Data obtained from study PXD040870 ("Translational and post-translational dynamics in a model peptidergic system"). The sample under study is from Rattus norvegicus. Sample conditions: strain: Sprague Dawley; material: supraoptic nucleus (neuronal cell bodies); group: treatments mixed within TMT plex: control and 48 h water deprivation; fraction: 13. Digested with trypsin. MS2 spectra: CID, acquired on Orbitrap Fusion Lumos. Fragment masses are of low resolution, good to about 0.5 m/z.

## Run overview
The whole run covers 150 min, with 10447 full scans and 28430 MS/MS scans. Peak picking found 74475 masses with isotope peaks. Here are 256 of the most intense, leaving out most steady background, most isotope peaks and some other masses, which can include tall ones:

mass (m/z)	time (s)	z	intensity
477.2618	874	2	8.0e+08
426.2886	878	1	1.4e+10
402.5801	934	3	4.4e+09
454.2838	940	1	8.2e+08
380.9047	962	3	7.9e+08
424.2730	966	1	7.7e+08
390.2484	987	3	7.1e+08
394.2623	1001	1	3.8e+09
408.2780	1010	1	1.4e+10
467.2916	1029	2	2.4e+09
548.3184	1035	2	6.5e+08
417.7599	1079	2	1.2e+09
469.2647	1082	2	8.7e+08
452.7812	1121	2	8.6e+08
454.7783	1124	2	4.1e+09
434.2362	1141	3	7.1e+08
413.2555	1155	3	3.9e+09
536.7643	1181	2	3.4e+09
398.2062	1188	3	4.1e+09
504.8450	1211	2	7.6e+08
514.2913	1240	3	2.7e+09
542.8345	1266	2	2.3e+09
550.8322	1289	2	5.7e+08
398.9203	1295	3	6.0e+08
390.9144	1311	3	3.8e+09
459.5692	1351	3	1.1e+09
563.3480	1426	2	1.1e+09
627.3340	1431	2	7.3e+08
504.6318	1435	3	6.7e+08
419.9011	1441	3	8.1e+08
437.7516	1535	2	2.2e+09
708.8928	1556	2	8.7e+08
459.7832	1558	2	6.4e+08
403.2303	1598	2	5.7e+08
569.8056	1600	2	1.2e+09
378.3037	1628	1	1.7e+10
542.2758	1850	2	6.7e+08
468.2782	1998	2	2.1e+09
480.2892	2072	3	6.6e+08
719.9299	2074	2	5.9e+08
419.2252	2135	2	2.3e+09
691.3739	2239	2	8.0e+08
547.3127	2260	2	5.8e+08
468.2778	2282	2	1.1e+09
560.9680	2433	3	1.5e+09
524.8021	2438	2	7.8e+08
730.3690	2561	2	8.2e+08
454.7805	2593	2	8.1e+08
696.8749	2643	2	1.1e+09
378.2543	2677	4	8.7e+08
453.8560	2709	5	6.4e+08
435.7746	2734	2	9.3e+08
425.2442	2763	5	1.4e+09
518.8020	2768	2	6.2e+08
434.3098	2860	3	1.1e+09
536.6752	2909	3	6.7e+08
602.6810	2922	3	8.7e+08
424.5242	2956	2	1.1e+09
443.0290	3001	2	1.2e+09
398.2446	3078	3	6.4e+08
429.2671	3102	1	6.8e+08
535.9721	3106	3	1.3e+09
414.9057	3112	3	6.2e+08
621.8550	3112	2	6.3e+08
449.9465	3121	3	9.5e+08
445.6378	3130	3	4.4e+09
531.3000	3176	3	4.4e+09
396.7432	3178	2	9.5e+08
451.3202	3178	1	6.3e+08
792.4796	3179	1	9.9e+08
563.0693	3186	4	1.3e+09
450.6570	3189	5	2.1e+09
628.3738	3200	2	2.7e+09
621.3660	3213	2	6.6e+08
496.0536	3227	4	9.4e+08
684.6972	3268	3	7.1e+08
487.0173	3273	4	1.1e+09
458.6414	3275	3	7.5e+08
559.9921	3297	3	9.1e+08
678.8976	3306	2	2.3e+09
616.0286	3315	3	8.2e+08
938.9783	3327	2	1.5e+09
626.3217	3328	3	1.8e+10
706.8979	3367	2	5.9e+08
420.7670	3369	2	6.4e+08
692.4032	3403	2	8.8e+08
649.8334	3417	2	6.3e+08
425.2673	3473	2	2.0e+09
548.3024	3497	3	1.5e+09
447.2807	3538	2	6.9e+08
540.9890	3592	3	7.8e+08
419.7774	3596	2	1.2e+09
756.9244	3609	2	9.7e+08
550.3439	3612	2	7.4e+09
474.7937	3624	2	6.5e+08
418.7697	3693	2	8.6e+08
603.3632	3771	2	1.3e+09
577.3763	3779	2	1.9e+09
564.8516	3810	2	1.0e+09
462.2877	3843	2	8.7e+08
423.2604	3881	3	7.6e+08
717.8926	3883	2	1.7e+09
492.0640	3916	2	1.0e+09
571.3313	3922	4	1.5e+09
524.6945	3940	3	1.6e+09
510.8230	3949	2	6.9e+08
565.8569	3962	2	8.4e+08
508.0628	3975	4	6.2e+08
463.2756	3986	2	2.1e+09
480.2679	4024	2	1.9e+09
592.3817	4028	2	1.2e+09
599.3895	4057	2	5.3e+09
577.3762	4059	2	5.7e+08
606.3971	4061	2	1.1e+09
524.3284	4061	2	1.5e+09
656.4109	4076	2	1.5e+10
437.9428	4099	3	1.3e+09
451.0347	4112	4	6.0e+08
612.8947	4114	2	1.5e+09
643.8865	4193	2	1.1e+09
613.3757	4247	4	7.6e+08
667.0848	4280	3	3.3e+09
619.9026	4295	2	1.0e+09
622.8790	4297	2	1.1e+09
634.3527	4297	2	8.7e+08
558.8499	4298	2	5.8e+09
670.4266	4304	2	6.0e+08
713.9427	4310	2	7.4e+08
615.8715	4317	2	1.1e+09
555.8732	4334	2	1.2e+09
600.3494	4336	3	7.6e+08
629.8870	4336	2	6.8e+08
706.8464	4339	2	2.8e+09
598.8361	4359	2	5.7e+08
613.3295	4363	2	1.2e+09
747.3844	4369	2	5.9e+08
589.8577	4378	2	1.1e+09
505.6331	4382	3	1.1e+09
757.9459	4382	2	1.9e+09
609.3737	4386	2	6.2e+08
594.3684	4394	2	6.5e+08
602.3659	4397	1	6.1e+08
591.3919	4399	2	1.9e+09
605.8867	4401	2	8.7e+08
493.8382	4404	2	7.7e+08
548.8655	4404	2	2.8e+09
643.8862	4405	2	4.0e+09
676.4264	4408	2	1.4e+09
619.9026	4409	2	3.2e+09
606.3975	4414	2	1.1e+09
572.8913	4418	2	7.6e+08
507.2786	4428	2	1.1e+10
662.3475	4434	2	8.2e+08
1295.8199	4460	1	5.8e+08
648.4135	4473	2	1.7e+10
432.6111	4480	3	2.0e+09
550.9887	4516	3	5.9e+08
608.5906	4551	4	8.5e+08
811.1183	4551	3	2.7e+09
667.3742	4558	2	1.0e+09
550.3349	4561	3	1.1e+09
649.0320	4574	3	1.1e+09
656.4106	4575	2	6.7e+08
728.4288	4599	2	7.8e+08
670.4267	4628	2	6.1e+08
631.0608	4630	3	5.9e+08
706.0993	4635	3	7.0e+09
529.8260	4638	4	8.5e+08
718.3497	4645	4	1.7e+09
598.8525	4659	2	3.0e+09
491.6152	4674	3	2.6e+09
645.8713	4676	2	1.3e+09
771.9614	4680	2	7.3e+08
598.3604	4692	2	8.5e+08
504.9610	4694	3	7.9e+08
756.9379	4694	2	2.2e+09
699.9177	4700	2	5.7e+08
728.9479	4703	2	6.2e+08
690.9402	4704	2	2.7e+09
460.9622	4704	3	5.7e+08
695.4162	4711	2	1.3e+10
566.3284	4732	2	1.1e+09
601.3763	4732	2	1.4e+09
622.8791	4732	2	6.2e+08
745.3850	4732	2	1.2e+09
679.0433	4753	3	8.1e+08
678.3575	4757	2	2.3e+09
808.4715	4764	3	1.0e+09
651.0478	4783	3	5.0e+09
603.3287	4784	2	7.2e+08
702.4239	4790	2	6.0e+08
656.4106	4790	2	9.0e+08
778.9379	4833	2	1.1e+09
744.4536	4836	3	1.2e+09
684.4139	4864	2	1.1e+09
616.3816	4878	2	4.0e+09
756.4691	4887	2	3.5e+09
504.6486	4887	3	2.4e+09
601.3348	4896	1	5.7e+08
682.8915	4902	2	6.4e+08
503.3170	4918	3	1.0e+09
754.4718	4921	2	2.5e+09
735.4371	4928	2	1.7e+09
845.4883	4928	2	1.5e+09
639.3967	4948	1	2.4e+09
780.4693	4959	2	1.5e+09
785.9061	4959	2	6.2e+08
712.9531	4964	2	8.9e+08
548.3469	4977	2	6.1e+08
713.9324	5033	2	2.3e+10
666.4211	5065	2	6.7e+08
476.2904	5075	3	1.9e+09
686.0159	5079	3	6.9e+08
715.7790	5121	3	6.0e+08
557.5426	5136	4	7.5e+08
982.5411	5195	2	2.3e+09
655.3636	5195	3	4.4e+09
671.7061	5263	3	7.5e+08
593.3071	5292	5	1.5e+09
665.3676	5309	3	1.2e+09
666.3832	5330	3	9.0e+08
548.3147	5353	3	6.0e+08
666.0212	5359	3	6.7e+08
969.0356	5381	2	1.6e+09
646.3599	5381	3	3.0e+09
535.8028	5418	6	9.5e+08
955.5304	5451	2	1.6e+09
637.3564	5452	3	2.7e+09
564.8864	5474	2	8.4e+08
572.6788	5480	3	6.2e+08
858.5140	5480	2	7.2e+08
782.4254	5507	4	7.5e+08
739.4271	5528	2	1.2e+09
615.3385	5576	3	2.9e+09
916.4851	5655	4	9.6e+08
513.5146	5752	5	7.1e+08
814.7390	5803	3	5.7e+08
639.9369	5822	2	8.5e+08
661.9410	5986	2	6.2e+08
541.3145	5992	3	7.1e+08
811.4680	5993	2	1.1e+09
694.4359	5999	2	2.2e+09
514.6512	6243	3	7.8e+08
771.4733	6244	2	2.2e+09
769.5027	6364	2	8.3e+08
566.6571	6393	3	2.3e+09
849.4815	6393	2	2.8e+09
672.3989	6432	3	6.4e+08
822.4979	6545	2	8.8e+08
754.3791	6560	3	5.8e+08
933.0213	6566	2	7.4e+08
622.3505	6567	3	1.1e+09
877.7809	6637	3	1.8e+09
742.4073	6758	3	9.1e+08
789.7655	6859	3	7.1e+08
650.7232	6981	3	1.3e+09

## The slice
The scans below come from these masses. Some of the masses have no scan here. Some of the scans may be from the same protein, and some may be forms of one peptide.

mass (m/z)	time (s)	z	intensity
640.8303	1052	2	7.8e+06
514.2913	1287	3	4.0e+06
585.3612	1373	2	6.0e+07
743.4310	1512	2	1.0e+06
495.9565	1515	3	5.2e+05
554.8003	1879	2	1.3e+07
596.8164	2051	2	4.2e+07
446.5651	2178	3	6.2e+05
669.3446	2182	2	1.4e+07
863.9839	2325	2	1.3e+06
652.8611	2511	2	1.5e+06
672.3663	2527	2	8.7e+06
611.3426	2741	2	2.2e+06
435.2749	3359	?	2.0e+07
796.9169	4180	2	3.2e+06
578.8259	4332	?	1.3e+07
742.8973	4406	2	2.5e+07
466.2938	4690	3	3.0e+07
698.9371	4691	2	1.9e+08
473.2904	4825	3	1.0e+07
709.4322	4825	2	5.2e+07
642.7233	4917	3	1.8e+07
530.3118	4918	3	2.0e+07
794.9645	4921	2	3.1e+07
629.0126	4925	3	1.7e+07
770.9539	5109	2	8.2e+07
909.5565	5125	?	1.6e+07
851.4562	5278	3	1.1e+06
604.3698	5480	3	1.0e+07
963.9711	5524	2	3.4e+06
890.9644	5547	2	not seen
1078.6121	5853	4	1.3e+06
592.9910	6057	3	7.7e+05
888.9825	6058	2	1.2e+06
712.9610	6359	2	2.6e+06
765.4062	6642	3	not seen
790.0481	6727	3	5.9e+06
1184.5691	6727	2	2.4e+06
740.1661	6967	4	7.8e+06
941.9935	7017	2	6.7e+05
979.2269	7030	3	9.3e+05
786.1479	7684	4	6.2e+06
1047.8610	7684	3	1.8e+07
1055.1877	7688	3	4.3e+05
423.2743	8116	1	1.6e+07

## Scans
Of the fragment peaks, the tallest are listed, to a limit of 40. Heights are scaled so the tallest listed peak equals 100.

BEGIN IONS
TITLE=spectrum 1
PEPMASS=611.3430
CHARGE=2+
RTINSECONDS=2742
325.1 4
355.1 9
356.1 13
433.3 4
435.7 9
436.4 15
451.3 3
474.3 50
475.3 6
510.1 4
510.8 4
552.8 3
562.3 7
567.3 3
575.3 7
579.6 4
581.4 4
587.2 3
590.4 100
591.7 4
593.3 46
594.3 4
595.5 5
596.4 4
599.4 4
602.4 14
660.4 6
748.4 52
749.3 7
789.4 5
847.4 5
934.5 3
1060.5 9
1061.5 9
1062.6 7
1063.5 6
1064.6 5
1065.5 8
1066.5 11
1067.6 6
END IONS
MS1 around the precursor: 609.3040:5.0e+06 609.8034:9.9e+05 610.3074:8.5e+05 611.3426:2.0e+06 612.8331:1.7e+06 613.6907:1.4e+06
Ions assigned: y4 at 474.3; y6 at 660.4; y7 at 789.4; b1 at 433.3; b2 at 562.3; b4 at 748.4; b5 at 847.4; b6 at 934.5; p-H2O²⁺ at 602.4; y4 M+1 at 475.3; b4 M+1 at 749.3
Possible identities:
- [TMTpro]-QEADVSIR (98%)

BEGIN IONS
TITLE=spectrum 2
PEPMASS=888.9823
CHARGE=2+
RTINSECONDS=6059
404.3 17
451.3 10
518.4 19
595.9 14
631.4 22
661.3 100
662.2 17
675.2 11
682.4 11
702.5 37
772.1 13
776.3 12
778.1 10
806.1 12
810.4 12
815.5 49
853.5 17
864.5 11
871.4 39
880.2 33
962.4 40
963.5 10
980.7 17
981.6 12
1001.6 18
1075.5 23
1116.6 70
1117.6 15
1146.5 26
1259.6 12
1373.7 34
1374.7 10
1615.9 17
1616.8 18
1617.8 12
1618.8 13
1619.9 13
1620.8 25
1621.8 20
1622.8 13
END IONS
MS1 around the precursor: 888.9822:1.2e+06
Ions assigned: y6 at 661.3; y7 at 776.3; y8 at 962.4; y9 at 1075.5; y10 at 1146.5; y11 at 1259.6; y12 at 1373.7; b1 at 404.3; b2 at 518.4; b3 at 631.4; b4 at 702.5; b5 at 815.5; b6 at 1001.6; b7 at 1116.6; p-H2O²⁺ at 880.2; y6 M+1 at 662.2; y8 M+1 at 963.5; b7 M+1 at 1117.6; y12 M+1 at 1374.7
Possible identities:
- [TMTpro]-VNLAIWDTAGQER (99%)

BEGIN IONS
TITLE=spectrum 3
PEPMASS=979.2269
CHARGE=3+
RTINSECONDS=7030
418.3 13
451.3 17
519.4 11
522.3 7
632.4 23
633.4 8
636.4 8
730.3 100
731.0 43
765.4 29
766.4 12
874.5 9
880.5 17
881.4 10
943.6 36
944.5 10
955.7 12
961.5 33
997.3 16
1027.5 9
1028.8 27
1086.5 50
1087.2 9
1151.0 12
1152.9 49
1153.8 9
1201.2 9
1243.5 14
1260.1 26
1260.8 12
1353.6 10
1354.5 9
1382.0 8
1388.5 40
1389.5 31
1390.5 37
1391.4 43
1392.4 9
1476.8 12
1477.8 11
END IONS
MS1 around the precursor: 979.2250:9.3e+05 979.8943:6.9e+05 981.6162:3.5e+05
Ions assigned: y1 at 451.3; y2 at 522.3; y3 at 636.4; y4 at 765.4; y5 at 880.5; y6 at 1027.5; y12²⁺ at 997.3; y15²⁺ at 1152.9; y17²⁺ at 1260.1; b1 at 418.3; b2 at 519.4; b3 at 632.4; b6 at 943.6; b11 at 1476.8; b13²⁺ at 1028.8; b14²⁺ at 1086.5; b15²⁺ at 1151.0; b17²⁺ at 1243.5; b11-H2O²⁺ or y7²⁺ at 730.3; b3 M+1 at 633.4; y4 M+1 at 766.4; y5 M+1 at 881.4; b6 M+1 at 944.5; b11 M+1 at 1477.8
Possible identities:
- [TMTpro]-ITLPVDFVTADK[TMTpro]FDENAK[TMTpro] (99%)

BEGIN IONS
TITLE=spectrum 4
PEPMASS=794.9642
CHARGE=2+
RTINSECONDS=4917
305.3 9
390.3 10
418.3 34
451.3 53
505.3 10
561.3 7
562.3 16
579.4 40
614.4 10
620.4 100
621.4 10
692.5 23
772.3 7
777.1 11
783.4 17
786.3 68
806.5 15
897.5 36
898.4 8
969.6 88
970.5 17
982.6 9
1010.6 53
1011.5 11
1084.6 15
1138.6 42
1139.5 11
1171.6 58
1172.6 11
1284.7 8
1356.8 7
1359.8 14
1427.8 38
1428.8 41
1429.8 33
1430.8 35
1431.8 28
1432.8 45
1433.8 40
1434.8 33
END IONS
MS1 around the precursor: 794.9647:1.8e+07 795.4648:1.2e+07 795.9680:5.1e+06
Ions assigned: y1 at 451.3; y2 at 579.4; y3 at 692.5; y4 at 806.5; y5 at 969.6; y6 at 1084.6; y7 at 1171.6; b1 at 418.3; b2 at 505.3; b3 at 620.4; b4 at 783.4; b5 at 897.5; b6 at 1010.6; b7 at 1138.6; y2-H2O at 561.3; y2-NH3 at 562.3; a1 at 390.3; a6 at 982.6; p-H2O²⁺ at 786.3; b3 M+1 at 621.4; b5 M+1 at 898.4; y5 M+1 at 970.5; b6 M+1 at 1011.5; b7 M+1 at 1139.5; y7 M+1 at 1172.6
Possible identities:
- [TMTpro]-LSDYNIQK[TMTpro] (99%)

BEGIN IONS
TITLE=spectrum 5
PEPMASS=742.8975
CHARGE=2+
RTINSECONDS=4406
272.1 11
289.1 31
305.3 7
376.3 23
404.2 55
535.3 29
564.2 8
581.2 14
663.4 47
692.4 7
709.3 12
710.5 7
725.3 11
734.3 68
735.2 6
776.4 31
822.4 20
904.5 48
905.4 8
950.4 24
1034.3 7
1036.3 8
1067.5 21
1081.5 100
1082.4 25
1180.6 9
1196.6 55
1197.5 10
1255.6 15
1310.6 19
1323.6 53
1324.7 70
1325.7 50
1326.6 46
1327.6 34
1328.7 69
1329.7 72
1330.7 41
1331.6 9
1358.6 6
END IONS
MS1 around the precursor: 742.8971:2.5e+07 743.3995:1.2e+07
Ions assigned: y2 at 289.1; y4 at 581.2; y5 at 709.3; y6 at 822.4; y7 at 950.4; y8 at 1081.5; b1 at 404.2; b2 at 535.3; b3 at 663.4; b4 at 776.4; b5 at 904.5; b6 at 1067.5; b7 at 1196.6; b8 at 1310.6; y2-NH3 at 272.1; y4-NH3 at 564.2; y5-NH3 at 692.4; a1 at 376.3; p-H2O²⁺ at 734.3; b5 M+1 at 905.4; y8 M+1 at 1082.4; b7 M+1 at 1197.5
Possible identities:
- [TMTpro]-VMQLQYENR (99%)

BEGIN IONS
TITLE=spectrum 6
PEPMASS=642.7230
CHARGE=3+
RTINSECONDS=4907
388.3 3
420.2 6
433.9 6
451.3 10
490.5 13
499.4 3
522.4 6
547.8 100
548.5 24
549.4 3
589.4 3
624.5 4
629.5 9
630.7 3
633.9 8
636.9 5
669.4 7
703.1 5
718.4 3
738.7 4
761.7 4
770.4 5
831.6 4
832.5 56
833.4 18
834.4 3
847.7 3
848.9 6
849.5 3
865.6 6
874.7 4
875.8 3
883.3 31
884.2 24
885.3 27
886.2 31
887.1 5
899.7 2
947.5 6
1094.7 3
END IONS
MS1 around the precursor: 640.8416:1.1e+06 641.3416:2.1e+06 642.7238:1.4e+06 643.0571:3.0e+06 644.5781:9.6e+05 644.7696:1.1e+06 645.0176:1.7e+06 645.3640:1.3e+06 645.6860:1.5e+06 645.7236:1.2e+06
Ions assigned: y1 at 451.3; y2 at 522.4; y3 at 669.4; y4 at 832.5; y5 at 947.5; b2²⁺ at 433.9; b3²⁺ at 490.5; b4 at 1094.7; b4²⁺ at 547.8; b5²⁺ at 629.5; b6²⁺ at 703.1; b7²⁺ at 738.7; b2-NH3 at 849.5; y4 M+1 at 833.4
Possible identities:
- [TMTpro]-K[TMTpro]ELN[Deamidated]YFAK[TMTpro] (99%)

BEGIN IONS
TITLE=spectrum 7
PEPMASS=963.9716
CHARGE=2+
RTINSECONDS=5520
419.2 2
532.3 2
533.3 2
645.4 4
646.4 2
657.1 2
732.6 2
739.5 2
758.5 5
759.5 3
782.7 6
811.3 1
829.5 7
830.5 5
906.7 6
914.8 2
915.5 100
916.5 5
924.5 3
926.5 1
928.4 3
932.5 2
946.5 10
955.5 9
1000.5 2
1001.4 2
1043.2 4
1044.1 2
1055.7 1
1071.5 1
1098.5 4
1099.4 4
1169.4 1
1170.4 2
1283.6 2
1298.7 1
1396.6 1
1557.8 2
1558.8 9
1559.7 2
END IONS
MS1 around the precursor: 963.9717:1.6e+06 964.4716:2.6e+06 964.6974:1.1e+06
Ions assigned: y8 at 1001.4; y9 at 1098.5; b1 at 419.2; b2 at 532.3; b3 at 645.4; b4 at 758.5; b5 at 829.5; b7 at 1055.7; y9-H3PO4 at 1000.5; y10-H3PO4 at 1071.5; b12-H3PO4 at 1557.8; b4 M+1 at 759.5
Possible identities:
- [TMTpro]-NIILAPESC[Carbamidomethyl]EGS[Phospho]PR (70%)
- [TMTpro]-NIILAPES[Phospho]C[Carbamidomethyl]EGSPR (25%)

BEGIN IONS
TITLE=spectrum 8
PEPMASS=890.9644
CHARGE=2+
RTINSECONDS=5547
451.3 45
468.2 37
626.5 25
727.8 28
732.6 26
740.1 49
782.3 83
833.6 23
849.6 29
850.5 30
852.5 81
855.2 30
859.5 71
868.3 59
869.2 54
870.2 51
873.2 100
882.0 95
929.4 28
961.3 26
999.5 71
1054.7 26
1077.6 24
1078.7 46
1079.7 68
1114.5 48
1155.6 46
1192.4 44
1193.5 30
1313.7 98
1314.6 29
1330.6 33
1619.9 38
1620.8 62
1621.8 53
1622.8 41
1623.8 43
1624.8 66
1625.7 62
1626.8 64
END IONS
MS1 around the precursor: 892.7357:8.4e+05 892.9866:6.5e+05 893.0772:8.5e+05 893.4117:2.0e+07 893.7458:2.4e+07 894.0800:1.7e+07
Ions assigned: y3 at 451.3; y7 at 852.5; y8 at 999.5; y10 at 1155.6; y12 at 1313.7; b1 at 468.2; b3 at 626.5; b5 at 782.3; b6 at 929.4; b8 at 1114.5; b10 at 1330.6; p-H2O²⁺ at 882.0; y12 M+1 at 1314.6
Possible identities:
- [TMTpro]-YGTGVFGQSEYLR (99%)

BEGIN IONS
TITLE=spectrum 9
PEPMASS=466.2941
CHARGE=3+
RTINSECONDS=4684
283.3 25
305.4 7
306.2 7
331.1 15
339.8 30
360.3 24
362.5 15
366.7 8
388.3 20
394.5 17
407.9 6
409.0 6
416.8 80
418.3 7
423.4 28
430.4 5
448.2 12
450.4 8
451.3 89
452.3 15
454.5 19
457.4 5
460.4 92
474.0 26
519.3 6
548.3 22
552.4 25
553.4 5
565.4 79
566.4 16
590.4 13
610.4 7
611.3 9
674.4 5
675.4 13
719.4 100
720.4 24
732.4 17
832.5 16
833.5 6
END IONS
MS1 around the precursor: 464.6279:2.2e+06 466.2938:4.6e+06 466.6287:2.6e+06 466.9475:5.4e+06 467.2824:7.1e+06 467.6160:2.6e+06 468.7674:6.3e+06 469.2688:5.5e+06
Ions assigned: y1 at 451.3; y2 at 565.4; y2²⁺ at 283.3; y3²⁺ at 339.8; b1 at 418.3; b2 at 519.3; b3 at 590.4; b4 at 719.4; b4²⁺ at 360.3; b5 at 832.5; b5²⁺ at 416.8; b6²⁺ at 474.0; y2-NH3 at 548.3; b5-H2O²⁺ at 407.9; p-H2O³⁺ at 460.4; y1 M+1 at 452.3; y2 M+1 at 566.4; b4 M+1 at 720.4; b5 M+1 at 833.5
Possible identities:
- [TMTpro]-ITAELNK[TMTpro] (98%)

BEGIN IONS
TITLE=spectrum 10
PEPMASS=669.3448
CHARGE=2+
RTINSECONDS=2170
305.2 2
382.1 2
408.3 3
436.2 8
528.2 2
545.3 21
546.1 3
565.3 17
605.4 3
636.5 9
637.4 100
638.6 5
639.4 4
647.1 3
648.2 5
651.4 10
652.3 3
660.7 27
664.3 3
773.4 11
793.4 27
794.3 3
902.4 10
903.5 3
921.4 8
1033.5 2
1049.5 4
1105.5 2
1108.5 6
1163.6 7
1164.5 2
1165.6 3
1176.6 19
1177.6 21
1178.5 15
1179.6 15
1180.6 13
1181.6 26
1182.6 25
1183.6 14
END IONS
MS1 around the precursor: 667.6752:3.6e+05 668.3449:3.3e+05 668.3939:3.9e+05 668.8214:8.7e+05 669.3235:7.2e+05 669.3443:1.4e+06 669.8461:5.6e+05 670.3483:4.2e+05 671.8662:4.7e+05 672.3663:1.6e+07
Ions assigned: y4 at 545.3; y6 at 773.4; y7 at 902.4; b1 at 436.2; b2 at 565.3; b3 at 664.3; b4 at 793.4; b5 at 921.4; b6 at 1049.5; b7 at 1163.6; y4-NH3 at 528.2; a1 at 408.3; a3 at 636.5; y4 M+1 at 546.1; b4 M+1 at 794.3; b7 M+1 at 1164.5
Possible identities:
- [TMTpro]-MEVEQQNR (99%)

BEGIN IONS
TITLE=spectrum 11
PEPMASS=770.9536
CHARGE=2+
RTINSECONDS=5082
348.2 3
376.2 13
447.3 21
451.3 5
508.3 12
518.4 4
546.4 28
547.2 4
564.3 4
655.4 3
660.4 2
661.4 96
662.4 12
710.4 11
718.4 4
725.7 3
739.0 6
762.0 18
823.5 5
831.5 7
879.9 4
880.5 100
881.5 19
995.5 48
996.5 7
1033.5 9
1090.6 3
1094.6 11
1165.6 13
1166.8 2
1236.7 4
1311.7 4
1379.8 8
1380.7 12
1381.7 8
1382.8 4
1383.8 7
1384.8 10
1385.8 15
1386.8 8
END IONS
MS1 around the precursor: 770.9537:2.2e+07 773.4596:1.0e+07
Ions assigned: y1 at 451.3; y4 at 823.5; y5 at 880.5; y6 at 995.5; y8 at 1165.6; b1 at 376.2; b3 at 546.4; b4 at 661.4; a1 at 348.2; a3 at 518.4; p-H2O²⁺ at 762.0; b3 M+1 at 547.2; b4 M+1 at 662.4; y5 M+1 at 881.5; y6 M+1 at 996.5; y8 M+1 at 1166.8
Possible identities:
- [TMTpro]-AGLDGSERK[TMTpro] (95%)

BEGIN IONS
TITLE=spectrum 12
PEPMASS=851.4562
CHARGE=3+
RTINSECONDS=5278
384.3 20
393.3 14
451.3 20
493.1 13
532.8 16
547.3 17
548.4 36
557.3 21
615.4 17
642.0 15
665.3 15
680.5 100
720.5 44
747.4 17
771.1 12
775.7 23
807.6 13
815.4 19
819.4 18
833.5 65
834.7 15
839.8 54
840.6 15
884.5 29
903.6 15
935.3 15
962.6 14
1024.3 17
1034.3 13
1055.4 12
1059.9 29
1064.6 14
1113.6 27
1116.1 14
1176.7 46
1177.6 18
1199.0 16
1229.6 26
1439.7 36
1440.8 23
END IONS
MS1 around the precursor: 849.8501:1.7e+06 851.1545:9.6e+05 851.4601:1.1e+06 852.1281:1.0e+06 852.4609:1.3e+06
Ions assigned: y6 at 747.4; y10 at 1229.6; y10²⁺ at 615.4; y12 at 1439.7; y12²⁺ at 720.5; y16²⁺ at 935.3; b2 at 547.3; b4²⁺ at 393.3; b7 at 1113.6; b7²⁺ at 557.3; b13²⁺ at 903.6; b15²⁺ at 1024.3; b16²⁺ at 1059.9; b17²⁺ at 1116.1; b7-H2O²⁺ at 548.4; y7 or y15²⁺ at 884.5; y12 M+1 at 1440.8
Possible identities:
- [TMTpro]-NQHTLSQPLTDEHLQALFR (99%)

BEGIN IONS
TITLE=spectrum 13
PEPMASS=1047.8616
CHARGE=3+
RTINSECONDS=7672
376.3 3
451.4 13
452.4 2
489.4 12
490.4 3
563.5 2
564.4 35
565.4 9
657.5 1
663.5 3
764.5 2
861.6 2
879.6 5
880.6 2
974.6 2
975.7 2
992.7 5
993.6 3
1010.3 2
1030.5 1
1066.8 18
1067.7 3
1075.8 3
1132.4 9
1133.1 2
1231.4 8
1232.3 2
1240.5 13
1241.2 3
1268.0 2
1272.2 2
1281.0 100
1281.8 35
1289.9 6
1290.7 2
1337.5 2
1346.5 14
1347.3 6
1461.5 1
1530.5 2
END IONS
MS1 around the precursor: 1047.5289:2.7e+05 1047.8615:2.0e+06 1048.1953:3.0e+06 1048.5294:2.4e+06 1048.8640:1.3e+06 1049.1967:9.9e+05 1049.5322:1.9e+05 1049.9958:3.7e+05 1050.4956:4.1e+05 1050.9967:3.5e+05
Ions assigned: y1 at 451.4; y2 at 564.4; y3 at 663.5; y4 at 764.5; y5 at 879.6; y6 at 992.7; b1 at 376.3; b2 at 489.4; b4 at 657.5; b17²⁺ at 1075.8; b18²⁺ at 1132.4; b20²⁺ at 1240.5; b21²⁺ at 1289.9; b22²⁺ at 1346.5; y6-H2O at 974.6; b17-H2O²⁺ at 1066.8; b21-H2O²⁺ at 1281.0; y1 M+1 at 452.4; b2 M+1 at 490.4; y2 M+1 at 565.4; y5 M+1 at 880.6; y6 M+1 at 993.6
Possible identities:
- [TMTpro]-AIPAGC[Carbamidomethyl]GDEEEEEEESILDTVLK[TMTpro] (90%)

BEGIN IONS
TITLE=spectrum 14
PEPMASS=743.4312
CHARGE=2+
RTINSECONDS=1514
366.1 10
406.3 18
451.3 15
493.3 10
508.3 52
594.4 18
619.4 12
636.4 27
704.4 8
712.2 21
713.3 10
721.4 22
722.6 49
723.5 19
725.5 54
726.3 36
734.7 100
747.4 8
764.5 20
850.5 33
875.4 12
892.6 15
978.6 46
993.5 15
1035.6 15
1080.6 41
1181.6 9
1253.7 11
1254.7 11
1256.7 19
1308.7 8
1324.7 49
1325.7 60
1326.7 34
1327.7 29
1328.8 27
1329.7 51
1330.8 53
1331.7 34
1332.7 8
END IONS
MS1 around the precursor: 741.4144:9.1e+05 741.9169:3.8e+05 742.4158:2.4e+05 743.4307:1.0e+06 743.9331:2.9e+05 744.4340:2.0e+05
Ions assigned: y1 at 451.3; y2 at 508.3; y3 at 636.4; y4 at 764.5; y5 at 892.6; y6 at 993.5; y7 at 1080.6; b1 at 406.3; b2 at 493.3; b3 at 594.4; b4 at 722.6; b5 at 850.5; b6 at 978.6; b7 at 1035.6; y3-NH3 at 619.4; y4-NH3 at 747.4; y5-NH3 at 875.4; b4-H2O at 704.4; p-H2O²⁺ at 734.7; b4 M+1 at 723.5
Possible identities:
- [TMTpro]-TSTQQQGK[TMTpro] (99%)

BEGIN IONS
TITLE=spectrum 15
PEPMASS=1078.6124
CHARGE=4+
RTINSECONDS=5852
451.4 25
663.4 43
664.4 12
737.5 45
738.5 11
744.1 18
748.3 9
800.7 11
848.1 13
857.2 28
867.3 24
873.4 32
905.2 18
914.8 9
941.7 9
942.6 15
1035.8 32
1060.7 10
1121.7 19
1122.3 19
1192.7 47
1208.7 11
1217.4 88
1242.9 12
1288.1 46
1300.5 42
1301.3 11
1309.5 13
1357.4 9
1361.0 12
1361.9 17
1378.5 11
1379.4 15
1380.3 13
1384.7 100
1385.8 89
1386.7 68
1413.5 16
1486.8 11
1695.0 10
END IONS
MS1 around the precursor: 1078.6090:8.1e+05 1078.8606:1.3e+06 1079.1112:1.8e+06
Ions assigned: y1 at 451.4; y3 at 663.4; y9 at 1486.8; y9²⁺ at 744.1; y10²⁺ at 800.7; y11²⁺ at 857.2; y12²⁺ at 914.8; y14²⁺ at 1035.8; y16²⁺ at 1309.5; y16³⁺ at 873.4; y27³⁺ at 1192.7; b1 at 737.5; b6 at 1208.7; b12 at 1695.0; b12²⁺ at 848.1; b14²⁺ at 1121.7; b14³⁺ at 748.3; b16²⁺ at 1242.9; b17²⁺ at 1300.5; b18³⁺ at 905.2; b19²⁺ at 1413.5; b19³⁺ at 942.6; b25³⁺ at 1217.4; b27³⁺ at 1288.1; b17³⁺ or y16-H2O³⁺ at 867.3; y3 M+1 at 664.4; b1 M+1 at 738.5
Possible identities:
- [TMTpro]-K[TMTpro]PSTGEGGGLSDK[TMTpro]DLEDILGGGGYK[TMTpro]PDK[TMTpro] (90%)

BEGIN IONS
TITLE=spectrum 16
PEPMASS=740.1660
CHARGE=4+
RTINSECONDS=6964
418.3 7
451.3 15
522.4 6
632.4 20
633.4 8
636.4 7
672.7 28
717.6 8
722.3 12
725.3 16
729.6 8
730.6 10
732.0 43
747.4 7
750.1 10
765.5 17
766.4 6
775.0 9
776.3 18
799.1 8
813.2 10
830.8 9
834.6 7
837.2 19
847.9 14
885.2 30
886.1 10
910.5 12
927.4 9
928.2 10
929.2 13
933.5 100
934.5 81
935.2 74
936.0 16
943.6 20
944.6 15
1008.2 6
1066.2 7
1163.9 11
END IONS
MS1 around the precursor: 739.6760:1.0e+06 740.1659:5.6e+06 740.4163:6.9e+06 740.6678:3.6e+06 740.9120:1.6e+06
Ions assigned: nothing assigned
Possible identities: unassigned

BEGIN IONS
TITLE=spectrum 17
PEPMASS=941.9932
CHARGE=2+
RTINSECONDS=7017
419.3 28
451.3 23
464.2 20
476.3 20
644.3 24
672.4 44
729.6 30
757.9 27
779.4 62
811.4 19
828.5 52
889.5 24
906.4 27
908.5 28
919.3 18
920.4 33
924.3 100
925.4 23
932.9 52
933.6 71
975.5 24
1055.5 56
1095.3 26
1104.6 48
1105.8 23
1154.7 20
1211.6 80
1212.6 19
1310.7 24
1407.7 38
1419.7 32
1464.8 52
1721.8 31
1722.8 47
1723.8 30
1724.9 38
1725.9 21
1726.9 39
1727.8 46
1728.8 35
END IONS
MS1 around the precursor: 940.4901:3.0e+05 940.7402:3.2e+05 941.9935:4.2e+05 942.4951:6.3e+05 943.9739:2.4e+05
Ions assigned: y4 at 464.2; y6 at 779.4; y7 at 908.5; y8 at 1055.5; y9 at 1154.7; y10 at 1211.6; y11 at 1310.7; y12 at 1407.7; y13 at 1464.8; b1 at 419.3; b2 at 476.3; b4 at 672.4; b5 at 729.6; b6 at 828.5; b7 at 975.5; b8 at 1104.6; b10 at 1419.7; b6-NH3 at 811.4; a4 at 644.3; p-H2O²⁺ at 932.9; y10 M+1 at 1212.6
Possible identities:
- [TMTpro]-NGPVGVFEWEAFAR (99%)

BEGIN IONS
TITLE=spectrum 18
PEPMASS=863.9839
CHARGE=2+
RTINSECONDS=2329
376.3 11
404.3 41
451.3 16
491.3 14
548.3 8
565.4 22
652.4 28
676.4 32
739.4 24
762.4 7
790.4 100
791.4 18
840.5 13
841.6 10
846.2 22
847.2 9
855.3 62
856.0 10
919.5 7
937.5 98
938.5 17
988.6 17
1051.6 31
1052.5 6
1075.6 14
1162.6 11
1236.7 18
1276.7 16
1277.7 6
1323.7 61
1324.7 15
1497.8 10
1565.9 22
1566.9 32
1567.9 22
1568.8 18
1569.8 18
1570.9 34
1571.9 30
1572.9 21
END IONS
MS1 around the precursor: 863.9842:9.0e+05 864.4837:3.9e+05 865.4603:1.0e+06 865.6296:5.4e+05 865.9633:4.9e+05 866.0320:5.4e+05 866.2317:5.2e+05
Ions assigned: y1 at 451.3; y2 at 565.4; y3 at 652.4; y4 at 739.4; y5 at 840.5; y6 at 937.5; y7 at 1051.6; y9 at 1236.7; y10 at 1323.7; b1 at 404.3; b2 at 491.3; b3 at 548.3; b4 at 676.4; b5 at 790.4; b7 at 988.6; b8 at 1075.6; b9 at 1162.6; b10 at 1276.7; y6-H2O at 919.5; a1 at 376.3; a5 at 762.4; p-H2O²⁺ at 855.3; b5 M+1 at 791.4; y6 M+1 at 938.5; y7 M+1 at 1052.5; b10 M+1 at 1277.7; y10 M+1 at 1324.7
Possible identities:
- [TMTpro]-VSGQNPTSSNK[TMTpro] (99%)

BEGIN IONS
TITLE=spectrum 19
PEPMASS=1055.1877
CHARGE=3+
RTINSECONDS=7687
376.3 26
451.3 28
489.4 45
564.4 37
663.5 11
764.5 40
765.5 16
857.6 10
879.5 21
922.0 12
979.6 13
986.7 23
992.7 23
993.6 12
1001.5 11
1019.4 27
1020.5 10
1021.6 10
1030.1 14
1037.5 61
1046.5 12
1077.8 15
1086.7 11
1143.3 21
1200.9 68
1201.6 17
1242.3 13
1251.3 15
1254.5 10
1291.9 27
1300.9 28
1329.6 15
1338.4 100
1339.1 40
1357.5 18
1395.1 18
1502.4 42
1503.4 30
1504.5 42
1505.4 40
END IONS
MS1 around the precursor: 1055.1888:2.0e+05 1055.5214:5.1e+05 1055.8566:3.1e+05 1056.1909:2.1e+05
Ions assigned: y1 at 451.3; y2 at 564.4; y3 at 663.5; y4 at 764.5; y5 at 879.5; y6 at 992.7; y19²⁺ at 1254.5; y21²⁺ at 1338.4; y22²⁺ at 1395.1; b1 at 376.3; b2 at 489.4; b8 at 1046.5; b13²⁺ at 857.6; b16²⁺ at 1030.1; b17²⁺ at 1086.7; b18²⁺ at 1143.3; b19²⁺ at 1200.9; b20²⁺ at 1251.3; b21²⁺ at 1300.9; b22²⁺ at 1357.5; b20-H2O²⁺ at 1242.3; b15²⁺ or y14-NH3²⁺ at 986.7; y4 M+1 at 765.5; y6 M+1 at 993.6
Possible identities:
- [TMTpro]-AIPAGC[Carbamidomethyl]GDEEEEEEESILDTVLK[TMTpro], carrying a sodium ion in place of a proton (+21.982 Da) at an undetermined site (40%)
- another sequence or form (60%)

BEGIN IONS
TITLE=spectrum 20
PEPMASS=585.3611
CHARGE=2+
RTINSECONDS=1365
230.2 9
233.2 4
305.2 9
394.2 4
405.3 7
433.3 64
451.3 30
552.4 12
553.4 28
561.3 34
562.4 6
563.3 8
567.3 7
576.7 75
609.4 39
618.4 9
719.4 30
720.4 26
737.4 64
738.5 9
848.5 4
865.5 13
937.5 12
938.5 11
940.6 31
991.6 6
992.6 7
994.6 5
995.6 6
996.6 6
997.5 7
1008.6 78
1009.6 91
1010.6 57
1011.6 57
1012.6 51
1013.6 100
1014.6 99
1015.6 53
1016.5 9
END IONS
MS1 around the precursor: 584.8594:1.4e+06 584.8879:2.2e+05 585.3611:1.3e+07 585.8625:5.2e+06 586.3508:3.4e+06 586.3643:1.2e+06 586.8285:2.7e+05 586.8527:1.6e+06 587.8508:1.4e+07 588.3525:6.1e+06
Ions assigned: y1 at 451.3; y3 at 609.4; y5 at 737.4; b2 at 433.3; b4 at 561.3; b6 at 719.4; a2 at 405.3; p-H2O²⁺ at 576.7; b4 M+1 at 562.4; y5 M+1 at 738.5
Possible identities:
- [TMTpro]-AGGAASK[TMTpro] (60%)
- another sequence or form (40%)

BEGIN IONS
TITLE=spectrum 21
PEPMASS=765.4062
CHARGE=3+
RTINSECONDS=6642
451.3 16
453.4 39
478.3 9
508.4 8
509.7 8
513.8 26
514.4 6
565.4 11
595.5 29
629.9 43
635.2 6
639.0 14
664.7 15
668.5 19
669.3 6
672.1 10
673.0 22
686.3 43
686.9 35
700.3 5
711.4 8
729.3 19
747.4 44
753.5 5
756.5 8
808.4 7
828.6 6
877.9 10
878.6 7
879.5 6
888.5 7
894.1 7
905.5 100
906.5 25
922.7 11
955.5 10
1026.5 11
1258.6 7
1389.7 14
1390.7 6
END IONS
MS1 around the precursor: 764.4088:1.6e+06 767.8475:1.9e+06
Ions assigned: y1 at 451.3; y2 at 565.4; y5 at 905.5; y5²⁺ at 453.4; y8²⁺ at 635.2; b6 at 955.5; b6²⁺ at 478.3; b7 at 1026.5; b7²⁺ at 513.8; b8²⁺ at 595.5; b9²⁺ at 639.0; b10 at 1389.7; b14²⁺ at 922.7; y5-NH3 at 888.5; b9-H2O at 1258.6; b9-H2O²⁺ at 629.9; b10-H2O²⁺ at 686.3; y5 M+1 at 906.5; b10 M+1 at 1390.7
Possible identities:
- [TMTpro]-SDLMGFAYSLPDQNK[TMTpro] (99%)

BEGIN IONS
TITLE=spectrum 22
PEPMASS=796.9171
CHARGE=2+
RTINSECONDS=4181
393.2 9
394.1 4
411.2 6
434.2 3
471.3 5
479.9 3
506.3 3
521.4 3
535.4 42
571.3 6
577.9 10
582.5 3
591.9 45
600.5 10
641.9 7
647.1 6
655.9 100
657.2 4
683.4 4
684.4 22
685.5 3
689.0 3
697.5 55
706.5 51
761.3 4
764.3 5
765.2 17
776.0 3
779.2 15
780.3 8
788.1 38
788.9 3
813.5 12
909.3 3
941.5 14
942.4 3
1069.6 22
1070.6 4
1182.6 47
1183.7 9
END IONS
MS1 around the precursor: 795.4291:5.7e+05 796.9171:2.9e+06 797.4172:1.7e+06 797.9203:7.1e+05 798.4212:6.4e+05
Ions assigned: y3 at 411.2; y7 at 909.3; b1 at 434.2; b2 at 571.3; b3 at 684.4; b4 at 813.5; b5 at 941.5; b6 at 1069.6; b6²⁺ at 535.4; b7 at 1182.6; b7²⁺ at 591.9; b8²⁺ at 655.9; b9²⁺ at 706.5; y3-H2O at 393.2; y4-H2O at 506.3; p-H2O²⁺ at 788.1; b3 M+1 at 685.5; b5 M+1 at 942.4; b6 M+1 at 1070.6; b7 M+1 at 1183.7
Possible identities:
- [TMTpro]-EHIEQQIQTY (99%)

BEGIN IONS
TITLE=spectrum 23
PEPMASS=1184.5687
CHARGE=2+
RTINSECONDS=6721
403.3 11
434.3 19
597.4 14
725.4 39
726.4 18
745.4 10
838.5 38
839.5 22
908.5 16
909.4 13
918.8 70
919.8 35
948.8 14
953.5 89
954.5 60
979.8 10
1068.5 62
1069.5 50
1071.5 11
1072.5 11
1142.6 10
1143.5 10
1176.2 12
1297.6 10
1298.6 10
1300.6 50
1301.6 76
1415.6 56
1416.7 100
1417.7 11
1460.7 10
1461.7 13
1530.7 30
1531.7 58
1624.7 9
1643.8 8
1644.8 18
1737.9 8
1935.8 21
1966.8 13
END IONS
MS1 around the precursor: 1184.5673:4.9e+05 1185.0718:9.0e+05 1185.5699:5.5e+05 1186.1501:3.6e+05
Ions assigned: y3 at 403.3; y6 at 745.4; y7 at 908.5; y8 at 1071.5; y9 at 1142.6; y11 at 1300.6; y12 at 1415.6; y13 at 1530.7; y14 at 1643.8; b1 at 434.3; b2 at 597.4; b3 at 725.4; b4 at 838.5; b5 at 953.5; b6 at 1068.5; b9 at 1297.6; b10 at 1460.7; b3 M+1 at 726.4; b4 M+1 at 839.5; b5 M+1 at 954.5; b6 M+1 at 1069.5; b9 M+1 at 1298.6
Possible identities:
- [TMTpro]-EYQLN[Deamidated]DSAAYYLNDLDR (99%)

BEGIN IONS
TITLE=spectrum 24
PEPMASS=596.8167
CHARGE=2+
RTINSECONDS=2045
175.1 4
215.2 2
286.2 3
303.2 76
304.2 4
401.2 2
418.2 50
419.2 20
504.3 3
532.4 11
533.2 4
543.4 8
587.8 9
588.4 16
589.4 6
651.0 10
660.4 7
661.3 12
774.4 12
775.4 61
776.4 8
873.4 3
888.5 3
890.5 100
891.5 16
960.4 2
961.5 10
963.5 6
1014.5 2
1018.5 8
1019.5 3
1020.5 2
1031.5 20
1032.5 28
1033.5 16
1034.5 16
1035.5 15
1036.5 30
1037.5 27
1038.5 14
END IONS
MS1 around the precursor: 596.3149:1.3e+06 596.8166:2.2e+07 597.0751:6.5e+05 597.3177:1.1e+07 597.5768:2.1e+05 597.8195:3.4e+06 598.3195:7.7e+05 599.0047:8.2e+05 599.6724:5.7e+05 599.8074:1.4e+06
Ions assigned: y1 at 175.1; y3 at 303.2; y4 at 418.2; y7 at 661.3; y8 at 774.4; b1 at 419.2; b2 at 532.4; b3 at 589.4; b4 at 660.4; b5 at 775.4; b6 at 890.5; b7 at 961.5; b8 at 1018.5; y2-NH3 at 215.2; y3-NH3 at 286.2; y4-NH3 at 401.2; b6-NH3 at 873.4; a2 at 504.3; p-H2O²⁺ at 587.8; b5 M+1 at 776.4; b6 M+1 at 891.5; b8 M+1 at 1019.5
Possible identities:
- [TMTpro]-NLGADDAGR (99%)

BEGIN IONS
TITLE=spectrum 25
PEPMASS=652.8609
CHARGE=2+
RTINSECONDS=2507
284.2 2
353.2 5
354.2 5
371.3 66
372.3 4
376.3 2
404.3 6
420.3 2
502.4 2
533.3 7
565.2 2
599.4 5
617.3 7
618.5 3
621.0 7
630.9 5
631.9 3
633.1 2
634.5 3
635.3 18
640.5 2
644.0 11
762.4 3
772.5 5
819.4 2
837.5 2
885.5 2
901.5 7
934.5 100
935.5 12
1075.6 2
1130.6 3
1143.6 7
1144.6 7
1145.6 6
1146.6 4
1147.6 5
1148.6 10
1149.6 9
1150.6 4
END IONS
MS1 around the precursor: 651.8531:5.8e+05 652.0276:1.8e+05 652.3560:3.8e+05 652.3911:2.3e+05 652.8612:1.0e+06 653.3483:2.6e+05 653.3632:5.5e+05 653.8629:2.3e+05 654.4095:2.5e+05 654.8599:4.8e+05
Ions assigned: y3 at 371.3; y7 at 772.5; y8 at 901.5; b1 at 404.3; b2 at 533.3; b3 at 634.5; b4 at 762.4; b5 at 819.4; b6 at 934.5; b8 at 1130.6; y3-H2O at 353.2; a1 at 376.3; p-H2O²⁺ at 644.0; y3 M+1 at 372.3; b6 M+1 at 935.5
Possible identities:
- [TMTpro]-VETQGDPVR (99%)

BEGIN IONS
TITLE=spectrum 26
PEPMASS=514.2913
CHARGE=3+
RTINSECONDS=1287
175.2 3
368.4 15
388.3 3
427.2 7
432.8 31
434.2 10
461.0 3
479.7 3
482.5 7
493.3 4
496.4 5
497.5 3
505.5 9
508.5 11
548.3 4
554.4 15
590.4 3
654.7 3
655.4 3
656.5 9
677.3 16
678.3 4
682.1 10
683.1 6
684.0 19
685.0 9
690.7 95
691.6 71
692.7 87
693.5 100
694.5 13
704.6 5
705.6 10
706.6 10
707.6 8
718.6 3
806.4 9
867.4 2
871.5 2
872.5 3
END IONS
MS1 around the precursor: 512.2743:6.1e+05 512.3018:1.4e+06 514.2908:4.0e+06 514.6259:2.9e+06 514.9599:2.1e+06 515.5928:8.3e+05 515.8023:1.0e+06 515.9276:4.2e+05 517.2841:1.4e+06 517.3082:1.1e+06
Ions assigned: y1 at 175.2; y3²⁺ at 368.4; y4²⁺ at 432.8; y6²⁺ at 554.4; b1 at 434.2; b2 at 548.3; b3 at 677.3; b4 at 806.4; b6²⁺ at 684.0; y2-NH3 at 590.4; p-H2O³⁺ at 508.5; b3 M+1 at 678.3
Possible identities:
- [TMTpro]-ENEEQK[TMTpro]R (98%)

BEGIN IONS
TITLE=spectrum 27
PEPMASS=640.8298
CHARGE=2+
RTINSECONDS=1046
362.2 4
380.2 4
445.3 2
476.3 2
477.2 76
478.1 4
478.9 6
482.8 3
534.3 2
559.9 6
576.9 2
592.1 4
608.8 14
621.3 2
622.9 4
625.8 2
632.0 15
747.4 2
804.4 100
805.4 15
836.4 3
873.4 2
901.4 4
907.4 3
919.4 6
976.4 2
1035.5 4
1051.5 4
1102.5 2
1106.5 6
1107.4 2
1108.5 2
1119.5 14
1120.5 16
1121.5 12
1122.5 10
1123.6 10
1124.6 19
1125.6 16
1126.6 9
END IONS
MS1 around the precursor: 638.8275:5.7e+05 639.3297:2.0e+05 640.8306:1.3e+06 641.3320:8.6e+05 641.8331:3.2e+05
Ions assigned: y5 at 445.3; y8 at 747.4; y9 at 804.4; y10 at 919.4; b1 at 362.2; b2 at 477.2; b3 at 534.3; b4 at 621.3; b6 at 836.4; b7 at 907.4; b9 at 1035.5; b10 at 1106.5; y10-H2O at 901.4; p-H2O²⁺ at 632.0; b2 M+1 at 478.1; y9 M+1 at 805.4; b10 M+1 at 1107.4
Possible identities:
- [TMTpro]-GN[Deamidated]GSSQAGAAR (98%)

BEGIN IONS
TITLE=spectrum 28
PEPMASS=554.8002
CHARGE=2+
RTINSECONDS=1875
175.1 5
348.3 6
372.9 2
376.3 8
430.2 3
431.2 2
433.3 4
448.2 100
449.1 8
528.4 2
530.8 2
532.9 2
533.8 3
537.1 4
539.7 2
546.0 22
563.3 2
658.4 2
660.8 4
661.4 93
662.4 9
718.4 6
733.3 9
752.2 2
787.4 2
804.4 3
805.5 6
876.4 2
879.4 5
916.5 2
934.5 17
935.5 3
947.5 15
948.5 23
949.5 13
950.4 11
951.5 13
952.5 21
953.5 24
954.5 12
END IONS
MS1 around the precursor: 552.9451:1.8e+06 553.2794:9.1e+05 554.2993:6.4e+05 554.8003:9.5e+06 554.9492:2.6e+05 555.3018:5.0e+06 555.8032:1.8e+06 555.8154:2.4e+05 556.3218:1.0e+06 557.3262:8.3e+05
Relative to scan 11, this peptide measures about 432.31 Da lighter. Recurring here: that scan's b1 and b4. Moved by the same mass: scan 11's y5 to 448.2 (y4 here), y6 to 563.3 (y5 here), y8 to 733.3 (y7 here).
Ions assigned: y1 at 175.1; y4 at 448.2; y5 at 563.3; y7 at 733.3; b1 at 376.3; b2 at 433.3; b4 at 661.4; b5 at 718.4; b6 at 805.5; b7 at 934.5; y4-H2O at 430.2; y6-H2O at 658.4; b3-H2O at 528.4; b6-H2O at 787.4; b7-H2O at 916.5; a1 at 348.3; p-H2O²⁺ at 546.0; y4 M+1 at 449.1; b4 M+1 at 662.4; b7 M+1 at 935.5
Possible identities:
- [TMTpro]-AGLDGSER (98%)

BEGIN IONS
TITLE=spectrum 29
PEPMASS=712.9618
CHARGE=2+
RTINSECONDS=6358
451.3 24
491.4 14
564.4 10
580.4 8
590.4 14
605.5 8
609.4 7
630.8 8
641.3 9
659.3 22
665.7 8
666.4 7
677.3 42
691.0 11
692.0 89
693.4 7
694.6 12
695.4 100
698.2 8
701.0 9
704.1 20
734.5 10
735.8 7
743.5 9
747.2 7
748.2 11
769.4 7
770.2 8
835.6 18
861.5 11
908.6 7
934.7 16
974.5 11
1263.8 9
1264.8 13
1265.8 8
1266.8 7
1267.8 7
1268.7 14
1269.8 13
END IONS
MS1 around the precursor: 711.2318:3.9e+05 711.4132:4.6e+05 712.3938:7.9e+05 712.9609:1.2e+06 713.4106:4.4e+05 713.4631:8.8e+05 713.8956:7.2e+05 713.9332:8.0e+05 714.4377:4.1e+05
Ions assigned: y1 at 451.3; y2 at 564.4; y3 at 677.3; y4 at 734.5; y5 at 835.6; y6 at 934.7; b1 at 491.4; b2 at 590.4; b5 at 861.5; b6 at 974.5; p-H2O²⁺ at 704.1
Possible identities:
- [TMTpro]-WVTGLLK[TMTpro] (99%)

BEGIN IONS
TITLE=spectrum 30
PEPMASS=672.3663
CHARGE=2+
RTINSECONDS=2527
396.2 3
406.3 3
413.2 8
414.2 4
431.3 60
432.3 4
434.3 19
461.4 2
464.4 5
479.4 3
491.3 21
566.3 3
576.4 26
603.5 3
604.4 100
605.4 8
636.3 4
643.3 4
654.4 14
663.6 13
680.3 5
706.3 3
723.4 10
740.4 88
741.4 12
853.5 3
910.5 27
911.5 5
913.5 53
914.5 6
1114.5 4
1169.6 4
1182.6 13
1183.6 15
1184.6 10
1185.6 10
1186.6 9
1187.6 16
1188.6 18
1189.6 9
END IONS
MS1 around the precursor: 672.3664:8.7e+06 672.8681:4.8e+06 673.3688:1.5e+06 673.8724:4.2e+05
Ions assigned: y3 at 431.3; y5 at 643.3; y6 at 740.4; y7 at 853.5; y8 at 910.5; b1 at 434.3; b2 at 491.3; b3 at 604.4; b6 at 913.5; b8 at 1169.6; y3-H2O at 413.2; y6-NH3 at 723.4; a1 at 406.3; a3 at 576.4; p-H2O²⁺ at 663.6; y3 M+1 at 432.3; b3 M+1 at 605.4; y6 M+1 at 741.4; y8 M+1 at 911.5; b6 M+1 at 914.5
Possible identities:
- [TMTpro]-EGIPPDQQR (99%)

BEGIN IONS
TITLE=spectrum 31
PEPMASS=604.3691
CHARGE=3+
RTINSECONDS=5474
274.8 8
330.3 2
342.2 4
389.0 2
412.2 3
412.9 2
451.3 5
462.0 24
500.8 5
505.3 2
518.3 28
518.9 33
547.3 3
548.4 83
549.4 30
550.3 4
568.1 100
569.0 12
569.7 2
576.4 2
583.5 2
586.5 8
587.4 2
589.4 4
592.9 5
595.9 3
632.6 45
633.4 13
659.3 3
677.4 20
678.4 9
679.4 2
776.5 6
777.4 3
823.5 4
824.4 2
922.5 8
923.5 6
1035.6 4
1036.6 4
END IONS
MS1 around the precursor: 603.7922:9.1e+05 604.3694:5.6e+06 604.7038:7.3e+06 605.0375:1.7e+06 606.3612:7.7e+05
Ions assigned: y1 at 451.3; y2 at 548.4; y3 at 677.4; b5²⁺ at 568.1; y3-H2O at 659.3; y2²⁺ or b2²⁺ at 274.8; y6²⁺ or b6²⁺ at 632.6; y2 M+1 at 549.4; y3 M+1 at 678.4
Possible identities:
- [TMTpro]-QDPGK[TMTpro]EPK[TMTpro] (50%)
- [TMTpro]-PFLLFLMGHK[TMTpro] (25%)
- another sequence or form (25%)

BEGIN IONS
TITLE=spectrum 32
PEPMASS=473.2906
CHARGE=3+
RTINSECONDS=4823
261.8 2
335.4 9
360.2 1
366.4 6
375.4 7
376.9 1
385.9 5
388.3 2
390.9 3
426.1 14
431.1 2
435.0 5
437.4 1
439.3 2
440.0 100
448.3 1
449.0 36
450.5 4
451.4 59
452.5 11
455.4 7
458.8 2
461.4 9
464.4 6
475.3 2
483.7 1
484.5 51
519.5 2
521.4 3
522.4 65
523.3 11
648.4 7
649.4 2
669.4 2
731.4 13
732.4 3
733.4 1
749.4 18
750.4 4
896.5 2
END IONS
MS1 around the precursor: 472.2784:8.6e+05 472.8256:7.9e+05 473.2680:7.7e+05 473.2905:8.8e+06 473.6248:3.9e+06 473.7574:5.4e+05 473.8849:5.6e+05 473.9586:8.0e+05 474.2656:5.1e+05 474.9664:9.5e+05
Ions assigned: y1 at 451.4; y2 at 522.4; y2²⁺ at 261.8; y3 at 669.4; y3²⁺ at 335.4; y4²⁺ at 385.9; y5²⁺ at 450.5; b3 at 648.4; b4 at 749.4; b4²⁺ at 375.4; b5 at 896.5; b5²⁺ at 449.0; b6²⁺ at 484.5; b4-H2O at 731.4; b4-H2O²⁺ at 366.4; b5-H2O²⁺ at 440.0; y1 M+1 at 452.5; y2 M+1 at 523.3; b3 M+1 at 649.4; b4-H2O M+1 at 732.4; b4 M+1 at 750.4
Possible identities:
- [TMTpro]-TIETFAK[TMTpro] (99%)

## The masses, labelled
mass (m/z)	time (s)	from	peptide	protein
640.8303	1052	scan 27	[TMTpro]-GN[Deamidated]GSSQAGAAR	Rab21
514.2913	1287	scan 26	[TMTpro]-ENEEQK[TMTpro]R	Glud1
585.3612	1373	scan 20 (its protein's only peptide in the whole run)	[TMTpro]-AGGAASK[TMTpro] (uncertain)	Zfand1, if the peptide is right (rests on one peptide)
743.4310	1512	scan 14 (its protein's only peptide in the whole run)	[TMTpro]-TSTQQQGK[TMTpro]	Epb41l1 (or a close relative) (rests on one peptide)
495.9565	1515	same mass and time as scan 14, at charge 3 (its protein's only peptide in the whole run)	[TMTpro]-TSTQQQGK[TMTpro]	Epb41l1 (or a close relative) (rests on one peptide)
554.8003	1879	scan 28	[TMTpro]-AGLDGSER	Nid2
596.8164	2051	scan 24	[TMTpro]-NLGADDAGR	Llgl1
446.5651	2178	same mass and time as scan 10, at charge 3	[TMTpro]-MEVEQQNR	Myo18a
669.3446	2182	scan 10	[TMTpro]-MEVEQQNR	Myo18a
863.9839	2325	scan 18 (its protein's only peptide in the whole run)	[TMTpro]-VSGQNPTSSNK[TMTpro]	Thy1 (rests on one peptide)
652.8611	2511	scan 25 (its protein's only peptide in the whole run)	[TMTpro]-VETQGDPVR	Epb41l4a (rests on one peptide)
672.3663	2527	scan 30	[TMTpro]-EGIPPDQQR	Rps27a (or a close relative)
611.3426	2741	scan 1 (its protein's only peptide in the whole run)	[TMTpro]-QEADVSIR	Nbn (rests on one peptide)
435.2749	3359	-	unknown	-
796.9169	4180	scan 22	[TMTpro]-EHIEQQIQTY	Exoc7
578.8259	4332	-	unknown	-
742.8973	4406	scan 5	[TMTpro]-VMQLQYENR	Mtcl3
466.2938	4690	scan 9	[TMTpro]-ITAELNK[TMTpro]	Mtcl3
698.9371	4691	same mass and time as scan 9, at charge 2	[TMTpro]-ITAELNK[TMTpro]	Mtcl3
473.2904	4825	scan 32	[TMTpro]-TIETFAK[TMTpro]	Gabbr1
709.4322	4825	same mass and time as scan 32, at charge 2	[TMTpro]-TIETFAK[TMTpro]	Gabbr1
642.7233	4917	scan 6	[TMTpro]-K[TMTpro]ELN[Deamidated]YFAK[TMTpro]	Pgk1
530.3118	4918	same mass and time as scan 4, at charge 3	[TMTpro]-LSDYNIQK[TMTpro]	Rps27a (or a close relative)
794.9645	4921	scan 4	[TMTpro]-LSDYNIQK[TMTpro]	Rps27a (or a close relative)
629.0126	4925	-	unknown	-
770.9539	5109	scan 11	[TMTpro]-AGLDGSERK[TMTpro]	Nid2
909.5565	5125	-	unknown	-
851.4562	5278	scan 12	[TMTpro]-NQHTLSQPLTDEHLQALFR	Epm2aip1
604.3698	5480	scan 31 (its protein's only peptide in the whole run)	[TMTpro]-QDPGK[TMTpro]EPK[TMTpro] (uncertain)	Ig-like domain-containing protein (D4A0F4), if the peptide is right (rests on one peptide)
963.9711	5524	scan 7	[TMTpro]-NIILAPESC[Carbamidomethyl]EGS[Phospho]PR (site uncertain)	Llgl1
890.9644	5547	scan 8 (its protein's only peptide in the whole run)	[TMTpro]-YGTGVFGQSEYLR	Protein C1orf43 homolog (Q5XII8) (rests on one peptide)
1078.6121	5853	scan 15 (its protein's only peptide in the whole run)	[TMTpro]-K[TMTpro]PSTGEGGGLSDK[TMTpro]DLEDILGGGGYK[TMTpro]PDK[TMTpro]	Cd99l2 (rests on one peptide)
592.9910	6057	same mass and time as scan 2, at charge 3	[TMTpro]-VNLAIWDTAGQER	Rab21
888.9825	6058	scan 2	[TMTpro]-VNLAIWDTAGQER	Rab21
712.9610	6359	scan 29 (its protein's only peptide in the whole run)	[TMTpro]-WVTGLLK[TMTpro]	Urgcp (rests on one peptide)
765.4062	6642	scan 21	[TMTpro]-SDLMGFAYSLPDQNK[TMTpro]	Robo2
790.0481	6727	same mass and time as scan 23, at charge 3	[TMTpro]-EYQLN[Deamidated]DSAAYYLNDLDR	Gnai1 (or a close relative)
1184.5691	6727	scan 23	[TMTpro]-EYQLN[Deamidated]DSAAYYLNDLDR	Gnai1 (or a close relative)
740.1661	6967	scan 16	unknown	-
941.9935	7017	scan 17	[TMTpro]-NGPVGVFEWEAFAR	Pgk1
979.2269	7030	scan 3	[TMTpro]-ITLPVDFVTADK[TMTpro]FDENAK[TMTpro]	Pgk1
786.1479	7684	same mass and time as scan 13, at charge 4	[TMTpro]-AIPAGC[Carbamidomethyl]GDEEEEEEESILDTVLK[TMTpro]	Cplx2
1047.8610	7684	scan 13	[TMTpro]-AIPAGC[Carbamidomethyl]GDEEEEEEESILDTVLK[TMTpro]	Cplx2
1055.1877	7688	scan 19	[TMTpro]-AIPAGC[Carbamidomethyl]GDEEEEEEESILDTVLK[TMTpro] + a sodium ion in place of a proton (+21.982 Da) (site open) (only a guess)	Cplx2, if the peptide is right
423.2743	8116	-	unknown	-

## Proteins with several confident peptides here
- Scans 2 and 27: 2 peptides of Ras-related protein Rab-21 (Rab21, Q6AXT5). These scans cover residues 66-78 and 190-200 of its 223 residues.
- Scans 3, 6 and 17: 3 peptides of Phosphoglycerate kinase 1 (Pgk1, P16617). These scans cover residues 192-199, 280-297 and 337-350 of its 417 residues.
- Scans 4 and 30: 2 peptides of Ubiquitin-ribosomal protein eS31 fusion protein (Rps27a, P62982). These scans cover residues 34-42 and 56-63 of its 156 residues. Each could also come from a close relative.
- Scans 5 and 9: 2 peptides of MTCL family member 3 (Mtcl3, A0ABK0L8H3). These scans cover residues 670-676 and 716-724 of its 974 residues.
- Scans 7 and 24: 2 peptides of Lethal(2) giant larvae protein homolog 1 (Llgl1, G3V6I1). These scans cover residues 977-990 and 1052-1060 of its 1067 residues.
- Scans 11 and 28: 2 peptides of Nidogen-2 (Nid2, B5DFC9). These scans cover residues 1234-1242 of its 1396 residues.